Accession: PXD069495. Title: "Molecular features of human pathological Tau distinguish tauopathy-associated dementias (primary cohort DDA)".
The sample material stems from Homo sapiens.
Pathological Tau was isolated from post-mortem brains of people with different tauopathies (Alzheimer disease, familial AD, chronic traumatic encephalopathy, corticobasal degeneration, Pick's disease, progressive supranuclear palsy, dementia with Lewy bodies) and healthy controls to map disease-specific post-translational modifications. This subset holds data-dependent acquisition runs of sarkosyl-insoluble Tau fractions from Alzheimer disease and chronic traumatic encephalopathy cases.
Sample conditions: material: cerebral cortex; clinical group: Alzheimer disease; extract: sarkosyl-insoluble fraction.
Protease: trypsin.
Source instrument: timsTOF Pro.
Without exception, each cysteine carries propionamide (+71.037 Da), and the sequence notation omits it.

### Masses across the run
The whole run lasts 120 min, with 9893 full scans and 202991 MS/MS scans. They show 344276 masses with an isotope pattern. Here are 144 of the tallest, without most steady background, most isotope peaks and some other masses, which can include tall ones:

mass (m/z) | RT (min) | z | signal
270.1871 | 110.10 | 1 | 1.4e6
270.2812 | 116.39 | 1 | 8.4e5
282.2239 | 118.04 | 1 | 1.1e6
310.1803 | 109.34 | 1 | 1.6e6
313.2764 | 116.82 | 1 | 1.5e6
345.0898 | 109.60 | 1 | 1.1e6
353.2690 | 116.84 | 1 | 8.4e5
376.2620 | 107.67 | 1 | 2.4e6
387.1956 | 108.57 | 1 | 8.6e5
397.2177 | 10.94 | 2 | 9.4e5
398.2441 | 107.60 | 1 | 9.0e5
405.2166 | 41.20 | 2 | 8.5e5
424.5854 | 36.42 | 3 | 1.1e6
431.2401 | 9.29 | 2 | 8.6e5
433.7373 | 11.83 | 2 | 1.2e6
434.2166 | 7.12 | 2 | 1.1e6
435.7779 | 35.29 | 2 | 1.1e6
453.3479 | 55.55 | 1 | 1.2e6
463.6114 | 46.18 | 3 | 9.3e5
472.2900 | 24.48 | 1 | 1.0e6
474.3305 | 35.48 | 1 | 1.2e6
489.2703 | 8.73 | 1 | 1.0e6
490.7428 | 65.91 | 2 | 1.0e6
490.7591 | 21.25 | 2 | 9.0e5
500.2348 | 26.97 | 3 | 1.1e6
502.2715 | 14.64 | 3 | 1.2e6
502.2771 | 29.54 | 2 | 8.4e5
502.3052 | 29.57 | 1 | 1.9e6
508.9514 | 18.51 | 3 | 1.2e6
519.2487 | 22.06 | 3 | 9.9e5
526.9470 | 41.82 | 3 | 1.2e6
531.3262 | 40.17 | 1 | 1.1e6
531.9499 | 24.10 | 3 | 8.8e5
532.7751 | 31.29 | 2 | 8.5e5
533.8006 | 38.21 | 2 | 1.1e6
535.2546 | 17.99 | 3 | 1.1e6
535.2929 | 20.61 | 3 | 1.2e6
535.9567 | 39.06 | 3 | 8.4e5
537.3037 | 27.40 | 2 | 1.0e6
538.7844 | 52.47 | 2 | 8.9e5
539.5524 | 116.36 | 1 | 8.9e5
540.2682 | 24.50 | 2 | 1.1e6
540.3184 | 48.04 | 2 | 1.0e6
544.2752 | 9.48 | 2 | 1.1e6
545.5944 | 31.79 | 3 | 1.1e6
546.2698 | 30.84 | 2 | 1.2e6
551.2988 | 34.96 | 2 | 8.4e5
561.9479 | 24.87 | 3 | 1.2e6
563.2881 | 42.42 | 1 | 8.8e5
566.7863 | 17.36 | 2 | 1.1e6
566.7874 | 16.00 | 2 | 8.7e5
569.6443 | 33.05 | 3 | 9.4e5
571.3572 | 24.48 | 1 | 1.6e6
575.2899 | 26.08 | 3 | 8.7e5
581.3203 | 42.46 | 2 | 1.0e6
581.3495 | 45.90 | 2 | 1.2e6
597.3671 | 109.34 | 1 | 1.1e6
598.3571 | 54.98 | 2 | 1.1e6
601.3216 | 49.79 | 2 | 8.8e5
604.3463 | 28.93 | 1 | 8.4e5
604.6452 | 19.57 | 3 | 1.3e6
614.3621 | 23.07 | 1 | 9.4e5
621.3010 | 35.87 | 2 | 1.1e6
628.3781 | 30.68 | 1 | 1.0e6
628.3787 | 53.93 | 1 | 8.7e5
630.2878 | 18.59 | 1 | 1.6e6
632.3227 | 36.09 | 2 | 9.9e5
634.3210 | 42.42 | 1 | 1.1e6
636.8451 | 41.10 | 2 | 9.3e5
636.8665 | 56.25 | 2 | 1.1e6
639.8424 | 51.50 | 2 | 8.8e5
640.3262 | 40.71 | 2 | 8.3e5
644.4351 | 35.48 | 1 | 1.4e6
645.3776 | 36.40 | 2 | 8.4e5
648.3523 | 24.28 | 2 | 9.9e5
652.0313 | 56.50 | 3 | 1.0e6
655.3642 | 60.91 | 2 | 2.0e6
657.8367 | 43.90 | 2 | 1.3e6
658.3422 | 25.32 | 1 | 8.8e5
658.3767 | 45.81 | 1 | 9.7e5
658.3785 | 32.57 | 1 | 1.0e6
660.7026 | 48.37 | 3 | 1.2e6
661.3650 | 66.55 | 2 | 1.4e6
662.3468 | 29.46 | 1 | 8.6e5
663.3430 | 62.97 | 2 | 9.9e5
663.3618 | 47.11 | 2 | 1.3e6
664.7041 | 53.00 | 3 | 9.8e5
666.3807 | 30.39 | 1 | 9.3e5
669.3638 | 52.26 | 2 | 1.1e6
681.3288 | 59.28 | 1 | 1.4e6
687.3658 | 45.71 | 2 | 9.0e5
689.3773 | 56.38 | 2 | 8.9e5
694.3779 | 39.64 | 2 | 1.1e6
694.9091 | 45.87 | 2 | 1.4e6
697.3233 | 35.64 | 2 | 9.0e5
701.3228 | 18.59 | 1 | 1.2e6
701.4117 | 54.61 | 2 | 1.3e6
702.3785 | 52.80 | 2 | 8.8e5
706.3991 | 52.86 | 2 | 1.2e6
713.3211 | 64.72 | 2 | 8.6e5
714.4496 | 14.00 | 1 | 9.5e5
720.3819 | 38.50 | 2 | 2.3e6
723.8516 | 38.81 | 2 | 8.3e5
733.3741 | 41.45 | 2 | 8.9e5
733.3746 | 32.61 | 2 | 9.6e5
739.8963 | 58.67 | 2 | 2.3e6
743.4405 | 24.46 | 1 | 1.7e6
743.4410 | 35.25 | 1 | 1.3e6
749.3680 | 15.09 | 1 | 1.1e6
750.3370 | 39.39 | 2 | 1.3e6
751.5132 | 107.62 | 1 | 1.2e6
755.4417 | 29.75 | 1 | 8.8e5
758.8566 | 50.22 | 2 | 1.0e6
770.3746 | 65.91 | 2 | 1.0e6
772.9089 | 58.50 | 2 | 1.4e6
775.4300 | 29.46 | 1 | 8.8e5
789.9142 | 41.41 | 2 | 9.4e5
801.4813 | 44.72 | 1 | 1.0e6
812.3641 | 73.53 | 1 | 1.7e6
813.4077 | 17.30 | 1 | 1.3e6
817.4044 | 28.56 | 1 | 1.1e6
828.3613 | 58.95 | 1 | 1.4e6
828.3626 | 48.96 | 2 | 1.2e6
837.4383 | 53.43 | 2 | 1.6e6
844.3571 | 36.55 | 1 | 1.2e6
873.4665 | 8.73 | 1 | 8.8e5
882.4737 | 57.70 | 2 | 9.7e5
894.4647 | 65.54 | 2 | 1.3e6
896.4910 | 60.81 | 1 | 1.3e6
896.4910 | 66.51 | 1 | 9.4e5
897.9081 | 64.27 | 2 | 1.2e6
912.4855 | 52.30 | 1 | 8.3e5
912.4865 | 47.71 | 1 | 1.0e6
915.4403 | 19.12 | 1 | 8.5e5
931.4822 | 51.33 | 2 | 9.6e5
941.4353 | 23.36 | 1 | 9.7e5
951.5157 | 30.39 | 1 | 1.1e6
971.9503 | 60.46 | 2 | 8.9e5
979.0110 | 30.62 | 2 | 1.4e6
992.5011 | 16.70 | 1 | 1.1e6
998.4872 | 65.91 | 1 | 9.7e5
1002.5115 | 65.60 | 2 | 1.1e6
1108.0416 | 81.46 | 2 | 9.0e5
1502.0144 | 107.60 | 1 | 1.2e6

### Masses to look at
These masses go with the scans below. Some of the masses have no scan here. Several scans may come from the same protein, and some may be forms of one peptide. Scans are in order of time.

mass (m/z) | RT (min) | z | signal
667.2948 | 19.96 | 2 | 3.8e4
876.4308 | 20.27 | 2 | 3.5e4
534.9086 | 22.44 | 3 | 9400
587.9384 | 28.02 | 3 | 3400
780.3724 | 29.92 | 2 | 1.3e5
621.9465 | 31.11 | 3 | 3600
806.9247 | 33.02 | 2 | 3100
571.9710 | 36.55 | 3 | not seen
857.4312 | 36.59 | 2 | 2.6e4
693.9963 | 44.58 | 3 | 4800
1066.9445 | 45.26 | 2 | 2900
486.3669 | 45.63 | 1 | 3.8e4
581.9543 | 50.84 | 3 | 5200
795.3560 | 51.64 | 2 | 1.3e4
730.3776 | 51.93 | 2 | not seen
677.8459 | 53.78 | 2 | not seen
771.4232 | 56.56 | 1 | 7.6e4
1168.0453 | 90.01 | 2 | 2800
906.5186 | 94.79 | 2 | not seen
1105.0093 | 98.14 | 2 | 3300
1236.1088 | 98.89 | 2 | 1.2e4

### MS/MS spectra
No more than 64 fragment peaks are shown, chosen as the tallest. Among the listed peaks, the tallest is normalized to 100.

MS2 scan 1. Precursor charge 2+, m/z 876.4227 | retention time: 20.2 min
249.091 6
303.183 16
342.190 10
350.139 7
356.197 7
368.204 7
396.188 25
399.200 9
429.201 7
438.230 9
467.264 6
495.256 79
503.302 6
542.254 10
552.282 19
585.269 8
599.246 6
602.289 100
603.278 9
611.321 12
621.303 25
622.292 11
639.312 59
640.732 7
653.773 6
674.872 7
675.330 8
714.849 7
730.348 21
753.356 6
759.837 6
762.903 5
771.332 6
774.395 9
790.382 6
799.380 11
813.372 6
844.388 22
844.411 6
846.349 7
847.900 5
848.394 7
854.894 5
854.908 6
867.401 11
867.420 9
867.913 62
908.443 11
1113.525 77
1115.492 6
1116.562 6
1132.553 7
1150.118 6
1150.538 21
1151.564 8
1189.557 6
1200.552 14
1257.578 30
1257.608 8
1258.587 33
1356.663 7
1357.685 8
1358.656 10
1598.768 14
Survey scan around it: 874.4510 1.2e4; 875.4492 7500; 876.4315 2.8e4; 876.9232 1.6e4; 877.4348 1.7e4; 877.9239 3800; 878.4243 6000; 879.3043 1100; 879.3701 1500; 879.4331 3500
Candidate: unknown

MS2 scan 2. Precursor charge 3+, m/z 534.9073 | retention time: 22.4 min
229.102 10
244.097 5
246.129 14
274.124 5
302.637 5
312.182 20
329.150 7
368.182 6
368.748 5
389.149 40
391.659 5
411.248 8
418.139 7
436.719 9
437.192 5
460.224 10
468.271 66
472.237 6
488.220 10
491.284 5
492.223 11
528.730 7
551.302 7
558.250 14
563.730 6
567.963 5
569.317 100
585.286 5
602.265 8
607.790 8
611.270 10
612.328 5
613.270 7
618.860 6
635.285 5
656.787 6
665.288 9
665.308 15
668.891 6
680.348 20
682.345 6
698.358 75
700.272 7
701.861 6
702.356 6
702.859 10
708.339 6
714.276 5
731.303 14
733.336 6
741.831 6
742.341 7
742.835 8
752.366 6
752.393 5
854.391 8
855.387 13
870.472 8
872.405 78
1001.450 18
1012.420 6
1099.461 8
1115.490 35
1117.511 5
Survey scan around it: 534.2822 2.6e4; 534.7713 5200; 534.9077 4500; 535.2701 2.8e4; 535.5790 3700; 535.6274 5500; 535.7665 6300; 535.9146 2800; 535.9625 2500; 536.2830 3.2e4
Candidate: CVDVNECETGVHR 99%
Source protein: Fibulin-2 (FBLN2, P98095)
Peak annotations: a2 (246.129); b2 (274.124); y2 (312.182); b3 (389.149); y3 (411.248); internal NEC (418.139); a4 (460.224); y4 (468.271); b4 (488.220); y8-18^2 (492.223); y5-18 (551.302); y9^2 (558.250); y5 (569.317); b5 (602.265); y10^2 (607.790); y11-17^2 (656.787); y11^2 (665.288); y6-18 (680.348); y6 (698.358); b6-17 (714.276); b6 (731.303); y7-18 (854.391); y7-17 (855.387); y7 (872.405); y8 (1001.450); y9 (1115.490)

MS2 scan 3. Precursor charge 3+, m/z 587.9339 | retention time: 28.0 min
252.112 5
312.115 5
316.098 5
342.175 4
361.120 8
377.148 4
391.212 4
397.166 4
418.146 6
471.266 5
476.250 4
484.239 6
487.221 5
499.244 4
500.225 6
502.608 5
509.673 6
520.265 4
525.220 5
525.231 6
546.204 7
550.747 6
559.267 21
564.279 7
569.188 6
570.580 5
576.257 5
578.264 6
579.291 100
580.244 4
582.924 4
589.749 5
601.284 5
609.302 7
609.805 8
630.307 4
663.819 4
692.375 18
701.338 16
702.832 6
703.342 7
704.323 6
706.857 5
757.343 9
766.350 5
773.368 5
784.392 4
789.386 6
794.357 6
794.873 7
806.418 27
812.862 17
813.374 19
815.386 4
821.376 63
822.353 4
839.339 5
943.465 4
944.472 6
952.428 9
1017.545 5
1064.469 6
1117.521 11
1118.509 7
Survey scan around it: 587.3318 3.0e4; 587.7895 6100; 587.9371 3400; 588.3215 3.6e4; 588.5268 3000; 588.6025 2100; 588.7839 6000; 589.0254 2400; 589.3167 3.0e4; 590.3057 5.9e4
Candidate: CGEGQVCHNLPGSYR 99%
Source protein: Fibulin-2 (FBLN2, P98095)
Peak annotations: internal HN (252.112); internal CH (312.115); b3 (361.120); b4 (418.146); b5 (546.204); y9-17^2 (550.747); y9^2 (559.267); y5 (579.291); y11-18^2 (663.819); y6 (692.375); y12^2 (701.338); y13-17^2 (757.343); y7-17 (789.386); y14^2 (794.357); y7 (806.418); y8 (943.465); y9 (1117.521)

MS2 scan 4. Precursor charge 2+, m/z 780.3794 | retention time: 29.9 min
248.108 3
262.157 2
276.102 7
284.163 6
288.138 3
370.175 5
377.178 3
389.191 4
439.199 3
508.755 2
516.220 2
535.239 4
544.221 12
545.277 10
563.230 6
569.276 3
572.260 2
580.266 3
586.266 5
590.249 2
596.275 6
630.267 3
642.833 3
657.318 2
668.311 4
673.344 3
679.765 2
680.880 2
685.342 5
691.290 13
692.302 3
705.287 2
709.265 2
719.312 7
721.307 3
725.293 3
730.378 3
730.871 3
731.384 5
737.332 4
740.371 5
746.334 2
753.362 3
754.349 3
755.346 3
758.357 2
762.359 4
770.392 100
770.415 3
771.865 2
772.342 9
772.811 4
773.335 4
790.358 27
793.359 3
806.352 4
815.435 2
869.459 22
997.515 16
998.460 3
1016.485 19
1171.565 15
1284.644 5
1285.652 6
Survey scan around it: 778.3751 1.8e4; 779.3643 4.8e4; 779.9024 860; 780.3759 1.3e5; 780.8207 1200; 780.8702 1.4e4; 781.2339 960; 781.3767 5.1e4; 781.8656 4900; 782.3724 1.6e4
Candidate: TCLCQVPQNAANR 99%
Source protein: Alanine--tRNA ligase, cytoplasmic (AARS1, P49588)
Peak annotations: a2 (248.108); b2 (276.102); internal CL (288.138); y7-17^2 (377.178); b3 (389.191); a4 (535.239); y5 (545.277); b4 (563.230); internal PQNAAN (596.275); y11^2 (642.833); y6 (673.344); b5 (691.290); y7-17 (753.362); a6 (762.359); y7 (770.392); prec-17^2 (771.865); b6-18 (772.342); b6-17 (773.335); b6 (790.358); y8 (869.459); y9 (997.515); b8-17 (998.460); y10 (1171.565); y11 (1284.644); y11+i (1285.652)

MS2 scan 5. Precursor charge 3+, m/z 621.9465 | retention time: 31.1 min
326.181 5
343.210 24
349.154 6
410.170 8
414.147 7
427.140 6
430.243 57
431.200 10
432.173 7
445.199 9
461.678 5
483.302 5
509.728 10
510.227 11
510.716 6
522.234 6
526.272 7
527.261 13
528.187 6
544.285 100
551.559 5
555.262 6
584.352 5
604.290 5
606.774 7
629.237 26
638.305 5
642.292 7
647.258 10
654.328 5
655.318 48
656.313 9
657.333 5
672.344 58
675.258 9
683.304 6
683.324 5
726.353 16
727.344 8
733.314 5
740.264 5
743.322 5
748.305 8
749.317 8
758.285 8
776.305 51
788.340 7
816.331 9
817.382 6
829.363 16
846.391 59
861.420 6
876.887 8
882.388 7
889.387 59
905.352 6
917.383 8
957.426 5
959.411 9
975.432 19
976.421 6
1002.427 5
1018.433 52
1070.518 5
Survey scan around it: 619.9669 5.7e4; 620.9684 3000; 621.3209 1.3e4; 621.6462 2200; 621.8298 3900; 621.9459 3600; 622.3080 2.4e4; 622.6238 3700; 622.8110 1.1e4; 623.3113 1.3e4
Candidate: TTCHDFLECQNSPAR 99%
Source protein: Fibulin-2 (FBLN2, P98095)
Peak annotations: y3-17 (326.181); y3 (343.210); a3 (349.154); internal CHD (427.140); y4 (430.243); b7^2 (445.199); y5-18 (526.272); y5-17 (527.261); internal TCHD (528.187); y5 (544.285); b5 (629.237); y6-18 (654.328); y6-17 (655.318); y6 (672.344); b6 (776.305); y7-17 (829.363); y7 (846.391); b7 (889.387); y8-18 (957.426); y8 (975.432); b8 (1018.433)

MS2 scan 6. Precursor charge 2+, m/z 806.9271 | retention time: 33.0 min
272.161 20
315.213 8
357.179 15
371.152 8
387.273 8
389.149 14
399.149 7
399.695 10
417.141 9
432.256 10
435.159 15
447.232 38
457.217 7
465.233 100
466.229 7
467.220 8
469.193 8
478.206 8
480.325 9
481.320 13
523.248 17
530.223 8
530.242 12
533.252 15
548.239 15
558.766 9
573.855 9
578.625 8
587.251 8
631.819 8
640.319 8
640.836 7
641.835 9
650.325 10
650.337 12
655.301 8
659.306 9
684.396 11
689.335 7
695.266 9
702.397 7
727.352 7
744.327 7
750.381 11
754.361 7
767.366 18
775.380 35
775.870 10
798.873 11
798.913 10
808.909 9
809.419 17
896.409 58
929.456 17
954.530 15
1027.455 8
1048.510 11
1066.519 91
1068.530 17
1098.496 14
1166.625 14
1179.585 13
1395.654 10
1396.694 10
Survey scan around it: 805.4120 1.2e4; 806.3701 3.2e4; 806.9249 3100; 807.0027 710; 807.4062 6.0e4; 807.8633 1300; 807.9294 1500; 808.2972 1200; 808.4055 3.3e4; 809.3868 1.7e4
Candidate: ITVALADGGRPDNTGR 90%
Source protein: Alanine--tRNA ligase, cytoplasmic (AARS1, P49588)
Peak annotations: internal TVA (272.161); internal LADG (357.179); y4 (447.232); y9^2 (465.233); b5-18 (480.325); b13^2 (640.836); y13^2 (650.325); y6 (659.306); b7 (684.396); y15^2 (750.381); y9 (929.456); b10 (954.530); y10-17 (1027.455); y11-17 (1098.496); b12 (1166.625)

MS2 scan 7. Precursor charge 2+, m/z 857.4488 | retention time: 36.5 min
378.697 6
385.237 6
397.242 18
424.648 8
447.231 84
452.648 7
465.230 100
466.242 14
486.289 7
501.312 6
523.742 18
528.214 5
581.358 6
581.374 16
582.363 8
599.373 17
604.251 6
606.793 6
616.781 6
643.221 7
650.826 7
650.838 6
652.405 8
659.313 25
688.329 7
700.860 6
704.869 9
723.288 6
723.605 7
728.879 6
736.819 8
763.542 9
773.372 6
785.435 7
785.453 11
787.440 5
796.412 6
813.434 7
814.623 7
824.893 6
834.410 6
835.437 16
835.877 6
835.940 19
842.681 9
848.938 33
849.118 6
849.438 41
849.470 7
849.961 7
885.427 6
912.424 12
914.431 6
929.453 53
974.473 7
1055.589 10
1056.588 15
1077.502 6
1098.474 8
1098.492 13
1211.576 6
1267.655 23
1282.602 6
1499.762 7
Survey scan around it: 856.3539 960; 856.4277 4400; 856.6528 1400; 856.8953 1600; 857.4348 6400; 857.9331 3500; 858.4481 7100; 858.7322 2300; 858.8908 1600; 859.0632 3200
Compared with scan 6, the neutral mass is about 101.04 Da heavier. The peaks in common include that scan's y4, y6, y9 and y9^2. Shifted by that mass: that scan's b7 to 785.435 (b8 here), b10 to 1055.589 (b11 here), b12 to 1267.655 (b13 here).
Candidate: TITVALADGGRPDNTGR 90%
Source protein: Alanine--tRNA ligase, cytoplasmic (AARS1, P49588)
Peak annotations: b4-18 (397.242); y4 (447.231); y9^2 (465.230); b5 (486.289); b6-18 (581.358); b6 (599.373); b7-18 (652.405); y6 (659.313); b8 (785.435); prec-17^2 (848.938); prec-17^2+i (849.438); y9-17 (912.424); y9 (929.453); b11 (1055.589); y11-17 (1098.492); y12-17 (1211.576); b13 (1267.655); y13-17 (1282.602); y15 (1499.762)

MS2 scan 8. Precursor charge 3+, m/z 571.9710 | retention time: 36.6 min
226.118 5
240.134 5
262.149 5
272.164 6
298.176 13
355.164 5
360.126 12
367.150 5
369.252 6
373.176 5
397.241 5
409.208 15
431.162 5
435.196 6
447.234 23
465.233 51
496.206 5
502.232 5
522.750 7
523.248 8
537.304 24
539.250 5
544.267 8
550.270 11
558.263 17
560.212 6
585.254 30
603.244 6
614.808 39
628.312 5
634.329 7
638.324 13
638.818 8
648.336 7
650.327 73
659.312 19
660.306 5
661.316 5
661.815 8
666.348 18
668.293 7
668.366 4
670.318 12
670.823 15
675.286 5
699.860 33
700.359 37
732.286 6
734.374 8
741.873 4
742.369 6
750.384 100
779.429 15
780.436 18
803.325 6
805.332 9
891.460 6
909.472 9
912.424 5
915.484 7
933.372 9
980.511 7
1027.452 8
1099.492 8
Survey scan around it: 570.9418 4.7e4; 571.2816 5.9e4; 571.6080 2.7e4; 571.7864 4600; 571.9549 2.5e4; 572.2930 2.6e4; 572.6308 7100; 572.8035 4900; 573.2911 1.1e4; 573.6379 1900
The same neutral mass as scan 7, in a different charge state and at about the same time. The peaks in common include scan 7's y4, y6 and y9^2.
Candidate: TITVALADGGRPDNTGR 99%
Source protein: Alanine--tRNA ligase, cytoplasmic (AARS1, P49588)
Peak annotations: internal TVA (272.164); b3-18 (298.176); b4-18 (397.241); y4 (447.234); y9^2 (465.233); y10^2 (522.750); y10^2+i (523.248); y11^2 (558.263); y12^2 (614.808); b13^2 (634.329); y13^2 (650.327); y6 (659.312); y14^2 (699.860); y14^2+i (700.359); b15^2 (741.873); b15^2+i (742.369); y15^2 (750.384); y9-17 (912.424); y10-17 (1027.452)

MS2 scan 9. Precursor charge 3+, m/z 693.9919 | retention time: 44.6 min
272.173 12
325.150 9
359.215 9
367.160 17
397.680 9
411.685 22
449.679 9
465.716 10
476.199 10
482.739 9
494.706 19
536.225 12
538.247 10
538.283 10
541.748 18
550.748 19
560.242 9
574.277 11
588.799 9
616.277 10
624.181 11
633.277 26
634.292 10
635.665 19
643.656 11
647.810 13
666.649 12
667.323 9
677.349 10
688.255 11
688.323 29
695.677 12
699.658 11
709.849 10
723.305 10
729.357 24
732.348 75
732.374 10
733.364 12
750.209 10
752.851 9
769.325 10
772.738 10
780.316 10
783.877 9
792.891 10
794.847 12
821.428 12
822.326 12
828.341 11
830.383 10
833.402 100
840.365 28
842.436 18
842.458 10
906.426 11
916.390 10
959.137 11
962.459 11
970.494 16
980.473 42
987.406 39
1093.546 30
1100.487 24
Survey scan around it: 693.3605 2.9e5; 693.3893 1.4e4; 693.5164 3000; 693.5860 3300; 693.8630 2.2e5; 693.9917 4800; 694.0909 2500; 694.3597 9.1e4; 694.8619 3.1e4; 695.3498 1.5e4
Candidate: MHSPQTSAM[Oxidation]LFTVDNEAGK 90%
Source protein: Alanine--tRNA ligase, cytoplasmic (AARS1, P49588)
Peak annotations: b8-18^2 (411.685); y10-18^2 (538.283); b10-18^2 (541.748); b10^2 (550.748); y6 (633.277); y12-17^2 (647.810); prec-17^3 (688.323); y7 (732.348); b7 (769.325); y8 (833.402); b8 (840.365); y17^2 (906.426); y9-18 (962.459); y9 (980.473); b9 (987.406); y10 (1093.546); b10 (1100.487)

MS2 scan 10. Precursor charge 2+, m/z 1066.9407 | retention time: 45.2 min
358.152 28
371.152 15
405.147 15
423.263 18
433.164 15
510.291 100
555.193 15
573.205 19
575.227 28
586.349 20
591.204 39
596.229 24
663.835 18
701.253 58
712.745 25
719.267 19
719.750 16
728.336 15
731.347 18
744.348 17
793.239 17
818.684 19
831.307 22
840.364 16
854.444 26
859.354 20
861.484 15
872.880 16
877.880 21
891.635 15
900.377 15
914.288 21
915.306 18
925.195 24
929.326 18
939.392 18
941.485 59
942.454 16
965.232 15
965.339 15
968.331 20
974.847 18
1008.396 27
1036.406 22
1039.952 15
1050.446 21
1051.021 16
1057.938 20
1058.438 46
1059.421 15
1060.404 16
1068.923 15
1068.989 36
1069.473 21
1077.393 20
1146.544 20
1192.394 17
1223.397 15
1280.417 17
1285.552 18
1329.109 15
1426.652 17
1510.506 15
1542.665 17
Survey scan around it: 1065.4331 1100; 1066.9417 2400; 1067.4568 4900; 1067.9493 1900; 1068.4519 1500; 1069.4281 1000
Candidate: EGETCGAEDNDSCGISLYK 99%
Source protein: Fibulin-2 (FBLN2, P98095)
Peak annotations: internal ETC (405.147); y3 (423.263); y4 (510.291); b5-18 (573.205); b5 (591.204); b7-18 (701.253); b7 (719.267); y7 (854.444); y16-18^2 (900.377); y8 (941.485); prec-18^2 (1057.938); prec-17^2 (1058.438); b10 (1077.393); b11 (1192.394); y11 (1285.552); b14 (1510.506); y14 (1542.665)

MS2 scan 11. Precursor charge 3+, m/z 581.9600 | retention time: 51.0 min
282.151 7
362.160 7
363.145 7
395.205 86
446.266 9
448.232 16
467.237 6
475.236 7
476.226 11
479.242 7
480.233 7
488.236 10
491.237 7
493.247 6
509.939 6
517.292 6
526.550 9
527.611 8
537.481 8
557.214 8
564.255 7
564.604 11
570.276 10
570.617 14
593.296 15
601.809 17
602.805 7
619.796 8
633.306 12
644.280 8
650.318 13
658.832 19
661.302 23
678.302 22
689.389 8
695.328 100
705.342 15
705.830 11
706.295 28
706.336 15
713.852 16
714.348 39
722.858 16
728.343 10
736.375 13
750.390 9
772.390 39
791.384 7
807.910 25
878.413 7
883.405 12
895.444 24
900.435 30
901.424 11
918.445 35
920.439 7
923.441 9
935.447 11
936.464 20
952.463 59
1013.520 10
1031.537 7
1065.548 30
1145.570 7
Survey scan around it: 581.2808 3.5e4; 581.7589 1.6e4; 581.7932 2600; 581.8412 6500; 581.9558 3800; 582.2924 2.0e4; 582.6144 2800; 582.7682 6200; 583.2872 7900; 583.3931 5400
Candidate: EAVQNHIGSLNWGYR 99%
Source protein: Thioredoxin reductase 1, cytoplasmic (TXNRD1, Q16881)
Peak annotations: y3 (395.205); y7^2 (448.232); y4-17 (564.255); y10-17^2 (593.296); y10^2 (601.809); y11-17^2 (650.318); y11^2 (658.832); b6-18 (661.302); y5-17 (678.302); y5 (695.328); y12-18^2 (713.852); y12-17^2 (714.348); y12^2 (722.858); y13^2 (772.390); y6-17 (791.384); y14^2 (807.910); y7-17 (878.413); y7 (895.444); b9-18 (918.445); y8-17 (935.447); b9 (936.464); y8 (952.463); b10-18 (1031.537); y9 (1065.548); b11-18 (1145.570)

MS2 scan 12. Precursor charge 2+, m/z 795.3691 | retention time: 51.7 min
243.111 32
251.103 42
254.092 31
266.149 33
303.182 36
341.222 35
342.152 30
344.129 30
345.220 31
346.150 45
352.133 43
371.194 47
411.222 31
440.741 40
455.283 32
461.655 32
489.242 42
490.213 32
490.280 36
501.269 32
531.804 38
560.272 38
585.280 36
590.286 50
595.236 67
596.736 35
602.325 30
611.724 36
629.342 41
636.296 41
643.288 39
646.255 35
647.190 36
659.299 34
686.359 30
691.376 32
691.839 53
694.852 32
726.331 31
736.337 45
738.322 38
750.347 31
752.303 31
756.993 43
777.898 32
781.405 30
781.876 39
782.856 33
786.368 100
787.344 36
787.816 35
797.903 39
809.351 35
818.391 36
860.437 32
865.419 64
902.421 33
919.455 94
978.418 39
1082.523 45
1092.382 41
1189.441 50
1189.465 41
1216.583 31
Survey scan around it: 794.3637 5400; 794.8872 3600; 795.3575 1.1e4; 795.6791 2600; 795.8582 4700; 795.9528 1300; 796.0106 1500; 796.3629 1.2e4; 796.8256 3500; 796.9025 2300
Candidate: QTMFYTEVTDAQR 99%
Source protein: Uridine diphosphate glucose pyrophosphatase NUDT14 (NUDT14, O95848)
Peak annotations: y2 (303.182); b3-17 (344.129); y4 (489.242); b4-18 (490.213); y5 (590.286); prec-18^2 (786.368); y7 (818.391); y8-17 (902.421); y8 (919.455); y9 (1082.523)

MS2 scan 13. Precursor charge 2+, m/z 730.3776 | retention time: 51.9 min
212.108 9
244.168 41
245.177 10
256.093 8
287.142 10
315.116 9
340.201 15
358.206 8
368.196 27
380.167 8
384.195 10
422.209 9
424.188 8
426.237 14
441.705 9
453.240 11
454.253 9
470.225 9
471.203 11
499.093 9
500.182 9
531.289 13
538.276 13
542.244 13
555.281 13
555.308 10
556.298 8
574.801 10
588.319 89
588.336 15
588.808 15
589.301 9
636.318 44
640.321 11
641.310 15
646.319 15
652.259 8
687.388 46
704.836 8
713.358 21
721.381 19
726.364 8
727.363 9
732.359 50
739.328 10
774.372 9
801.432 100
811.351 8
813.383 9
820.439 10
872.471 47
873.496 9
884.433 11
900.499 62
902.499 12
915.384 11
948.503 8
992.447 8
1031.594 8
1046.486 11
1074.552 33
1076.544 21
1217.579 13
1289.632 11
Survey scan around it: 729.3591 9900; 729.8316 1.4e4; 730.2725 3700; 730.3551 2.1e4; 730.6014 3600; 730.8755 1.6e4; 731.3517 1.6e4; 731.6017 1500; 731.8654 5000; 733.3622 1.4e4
Candidate: GLGGTCVNVGCIPK 99%
Source protein: Thioredoxin reductase 1, cytoplasmic (TXNRD1, Q16881) (or a close relative)
Peak annotations: y2 (244.168); b5-18 (368.196); y4 (531.289); b6-18 (542.244); y5 (588.319); y12-18^2 (636.318); b7-18 (641.310); y6 (687.388); prec-18^2 (721.381); y7 (801.432); y8 (900.499); y9 (1074.552); y12 (1289.632)

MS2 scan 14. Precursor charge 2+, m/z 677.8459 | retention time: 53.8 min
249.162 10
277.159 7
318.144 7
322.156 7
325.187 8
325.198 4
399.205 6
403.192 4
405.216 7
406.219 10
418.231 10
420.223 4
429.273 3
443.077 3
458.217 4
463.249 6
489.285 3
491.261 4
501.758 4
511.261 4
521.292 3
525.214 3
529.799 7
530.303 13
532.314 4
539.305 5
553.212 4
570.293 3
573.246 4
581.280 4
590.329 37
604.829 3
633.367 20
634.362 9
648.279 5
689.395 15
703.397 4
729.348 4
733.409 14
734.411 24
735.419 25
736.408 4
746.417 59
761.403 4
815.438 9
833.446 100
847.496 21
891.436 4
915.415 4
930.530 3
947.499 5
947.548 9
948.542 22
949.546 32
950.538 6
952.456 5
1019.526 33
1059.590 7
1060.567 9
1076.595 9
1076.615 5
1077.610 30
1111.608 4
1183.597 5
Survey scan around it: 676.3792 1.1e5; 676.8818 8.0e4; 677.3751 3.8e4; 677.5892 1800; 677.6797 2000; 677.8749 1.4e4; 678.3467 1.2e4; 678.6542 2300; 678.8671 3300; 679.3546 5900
Candidate: ATYWSGVGLTGSR 99%
Source protein: Uridine diphosphate glucose pyrophosphatase NUDT14 (NUDT14, O95848)
Peak annotations: b3-18 (318.144); y4-17 (403.192); y4 (420.223); y10-17^2 (501.758); y6 (590.329); b6-18 (648.279); y7 (689.395); y8 (746.417); y9-18 (815.438); y9 (833.446); y10 (1019.526)

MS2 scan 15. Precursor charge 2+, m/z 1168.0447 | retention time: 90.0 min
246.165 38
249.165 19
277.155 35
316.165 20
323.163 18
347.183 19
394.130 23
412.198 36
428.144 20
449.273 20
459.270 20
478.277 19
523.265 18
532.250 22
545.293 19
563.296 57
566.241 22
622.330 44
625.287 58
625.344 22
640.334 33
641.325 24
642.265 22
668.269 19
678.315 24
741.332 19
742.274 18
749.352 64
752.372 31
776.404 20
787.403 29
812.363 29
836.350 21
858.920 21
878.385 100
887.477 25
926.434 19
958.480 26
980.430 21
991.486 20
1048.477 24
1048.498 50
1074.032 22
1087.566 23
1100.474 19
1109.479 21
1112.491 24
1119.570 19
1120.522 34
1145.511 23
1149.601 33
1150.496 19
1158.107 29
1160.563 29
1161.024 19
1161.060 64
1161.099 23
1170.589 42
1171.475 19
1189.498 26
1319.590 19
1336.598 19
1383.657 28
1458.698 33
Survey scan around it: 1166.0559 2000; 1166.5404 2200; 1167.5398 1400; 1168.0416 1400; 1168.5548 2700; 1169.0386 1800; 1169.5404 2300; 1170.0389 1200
Candidate: LYVTYFGGDEAAGLEADLECK 99%
Source protein: Alanine--tRNA ligase, cytoplasmic (AARS1, P49588)
Peak annotations: b2 (277.155); y4 (563.296); b5-18 (622.330); b5 (640.334); y5 (678.315); y6 (749.352); b6 (787.403); y7 (878.385); y18^2 (980.430); y8 (991.486); y9 (1048.498); b10 (1145.511); y12 (1319.590)

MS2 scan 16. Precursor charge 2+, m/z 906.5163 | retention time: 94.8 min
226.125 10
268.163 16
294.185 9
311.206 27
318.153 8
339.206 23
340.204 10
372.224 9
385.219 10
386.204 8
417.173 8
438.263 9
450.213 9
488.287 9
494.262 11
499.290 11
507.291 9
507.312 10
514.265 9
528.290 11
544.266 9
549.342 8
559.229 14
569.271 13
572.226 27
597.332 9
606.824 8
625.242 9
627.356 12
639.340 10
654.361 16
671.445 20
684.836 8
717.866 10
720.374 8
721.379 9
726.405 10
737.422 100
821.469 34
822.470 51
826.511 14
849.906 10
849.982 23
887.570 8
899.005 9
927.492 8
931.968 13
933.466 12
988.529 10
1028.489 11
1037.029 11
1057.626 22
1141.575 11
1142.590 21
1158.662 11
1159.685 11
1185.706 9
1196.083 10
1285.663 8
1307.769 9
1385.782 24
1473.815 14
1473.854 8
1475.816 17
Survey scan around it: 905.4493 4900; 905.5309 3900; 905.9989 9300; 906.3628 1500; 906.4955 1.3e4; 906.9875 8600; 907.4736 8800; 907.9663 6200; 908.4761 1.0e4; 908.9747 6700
Candidate: IGPAPAFTGDTIALNIIK 99%
Source protein: Fibulin-2 (FBLN2, P98095)
Peak annotations: b3 (268.163); a4 (311.206); b4 (339.206); b6 (507.291); b7 (654.361); y6 (671.445); y14^2 (737.422); y16^2 (821.469); y17^2 (849.982); b11 (1028.489); y10 (1057.626); b12 (1141.575); y11 (1158.662); y14 (1473.815)

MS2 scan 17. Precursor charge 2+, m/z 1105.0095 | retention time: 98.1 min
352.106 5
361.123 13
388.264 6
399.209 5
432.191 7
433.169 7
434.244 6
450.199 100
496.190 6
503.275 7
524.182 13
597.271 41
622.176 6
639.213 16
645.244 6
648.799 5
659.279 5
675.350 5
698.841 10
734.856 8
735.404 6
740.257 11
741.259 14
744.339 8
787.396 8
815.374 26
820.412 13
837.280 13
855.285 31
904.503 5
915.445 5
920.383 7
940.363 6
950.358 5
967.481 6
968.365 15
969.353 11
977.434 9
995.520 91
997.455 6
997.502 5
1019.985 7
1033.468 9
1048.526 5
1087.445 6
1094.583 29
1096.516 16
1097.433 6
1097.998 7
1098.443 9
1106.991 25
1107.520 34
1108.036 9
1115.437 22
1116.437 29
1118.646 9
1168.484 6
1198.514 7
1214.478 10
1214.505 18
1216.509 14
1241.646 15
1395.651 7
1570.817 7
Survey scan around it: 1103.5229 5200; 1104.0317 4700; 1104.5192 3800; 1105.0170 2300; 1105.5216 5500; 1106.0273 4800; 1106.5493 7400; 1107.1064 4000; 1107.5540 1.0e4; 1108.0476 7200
Candidate: [Formyl]-MSNYDTDLFVPYFEAIQK 70%; MS[Formyl]NYDTDLFVPYFEAIQK 15%
Source protein: Alanine--tRNA ligase, cytoplasmic (AARS1, P49588)
Peak annotations for the first candidate: a4 (496.190); b4 (524.182); b5-17 (622.176); b5 (639.213); y6 (735.404); b6 (740.257); b7-18 (837.280); b7 (855.285); b8-18 (950.358); b8 (968.365); y8 (995.520); a9 (1087.445); y9 (1094.583); b9-18 (1097.433); b9 (1115.437); b9+i (1116.437); b10 (1214.505); y13 (1570.817)

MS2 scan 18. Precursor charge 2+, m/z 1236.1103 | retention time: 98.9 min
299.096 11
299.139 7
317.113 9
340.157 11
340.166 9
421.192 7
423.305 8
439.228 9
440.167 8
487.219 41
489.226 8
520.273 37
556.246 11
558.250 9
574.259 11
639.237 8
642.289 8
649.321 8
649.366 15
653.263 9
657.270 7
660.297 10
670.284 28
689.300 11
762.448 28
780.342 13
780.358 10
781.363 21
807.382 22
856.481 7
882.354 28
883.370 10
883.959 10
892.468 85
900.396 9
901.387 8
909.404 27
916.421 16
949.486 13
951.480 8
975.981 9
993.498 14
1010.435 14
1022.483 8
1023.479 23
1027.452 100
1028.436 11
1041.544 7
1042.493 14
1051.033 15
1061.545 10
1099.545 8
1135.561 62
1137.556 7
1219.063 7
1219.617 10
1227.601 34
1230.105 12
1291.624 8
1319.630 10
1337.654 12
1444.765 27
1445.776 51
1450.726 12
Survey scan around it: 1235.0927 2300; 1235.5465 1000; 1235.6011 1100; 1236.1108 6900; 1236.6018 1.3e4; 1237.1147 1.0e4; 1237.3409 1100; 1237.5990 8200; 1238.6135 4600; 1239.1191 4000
Candidate: [Gln->pyro-Glu]-QFIDSNPNQPLVILEMESGASAK 90%
Source protein: Alanine--tRNA ligase, cytoplasmic (AARS1, P49588)
Peak annotations: b4 (487.219); y6 (520.273); b5-18 (556.246); b5 (574.259); y7 (649.321); internal PNQPLV (649.366); b6-18 (670.284); y8 (780.358); b8-17 (882.354); y17-17^2 (883.959); y17^2 (892.468); y9 (909.404); y18^2 (949.486); b9-17 (1010.435); y10 (1022.483); b9 (1027.452); y11 (1135.561); prec-17^2 (1227.601); b12-17 (1319.630); y14 (1444.765)

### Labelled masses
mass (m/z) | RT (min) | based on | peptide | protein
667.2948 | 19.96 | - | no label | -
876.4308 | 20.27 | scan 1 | no label | -
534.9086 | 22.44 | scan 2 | CVDVNECETGVHR | FBLN2
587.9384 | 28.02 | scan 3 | CGEGQVCHNLPGSYR | FBLN2
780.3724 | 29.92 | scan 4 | TCLCQVPQNAANR | AARS1
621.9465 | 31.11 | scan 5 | TTCHDFLECQNSPAR | FBLN2
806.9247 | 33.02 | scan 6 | ITVALADGGRPDNTGR | AARS1
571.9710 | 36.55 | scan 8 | TITVALADGGRPDNTGR | AARS1
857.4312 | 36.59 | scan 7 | TITVALADGGRPDNTGR | AARS1
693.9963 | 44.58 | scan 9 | MHSPQTSAM[Oxidation]LFTVDNEAGK | AARS1
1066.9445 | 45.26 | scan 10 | EGETCGAEDNDSCGISLYK | FBLN2
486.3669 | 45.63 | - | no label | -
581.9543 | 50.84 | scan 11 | EAVQNHIGSLNWGYR | TXNRD1
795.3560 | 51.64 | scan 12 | QTMFYTEVTDAQR | NUDT14
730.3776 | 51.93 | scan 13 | GLGGTCVNVGCIPK | TXNRD1 (or a close relative)
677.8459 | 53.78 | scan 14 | ATYWSGVGLTGSR | NUDT14
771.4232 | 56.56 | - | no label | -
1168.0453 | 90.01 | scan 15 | LYVTYFGGDEAAGLEADLECK | AARS1
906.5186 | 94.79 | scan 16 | IGPAPAFTGDTIALNIIK | FBLN2
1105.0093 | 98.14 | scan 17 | [Formyl]-MSNYDTDLFVPYFEAIQK (site uncertain) | AARS1
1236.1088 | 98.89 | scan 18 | [Gln->pyro-Glu]-QFIDSNPNQPLVILEMESGASAK | AARS1

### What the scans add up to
- Scans 2, 3, 5, 10 and 16: 5 peptides of Fibulin-2 (FBLN2, P98095). These scans cover residues 498-516, 856-883, 1071-1085 and 1106-1123 of its 1184 residues.
- Scans 4, 6, 7, 8, 9, 15, 17 and 18: 7 peptides of Alanine--tRNA ligase, cytoplasmic (AARS1, P49588). These scans cover residues 133-153, 255-272, 304-320, 847-869, 880-898 and 900-912 of its 968 residues.
- Scans 11 and 13: 2 peptides of Thioredoxin reductase 1, cytoplasmic (TXNRD1, Q16881). These scans cover residues 204-217 and 253-267 of its 649 residues. 1 of the peptides could also come from a close relative.
- Scans 12 and 14: 2 peptides of Uridine diphosphate glucose pyrophosphatase NUDT14 (NUDT14, O95848). These scans cover residues 140-165 of its 222 residues.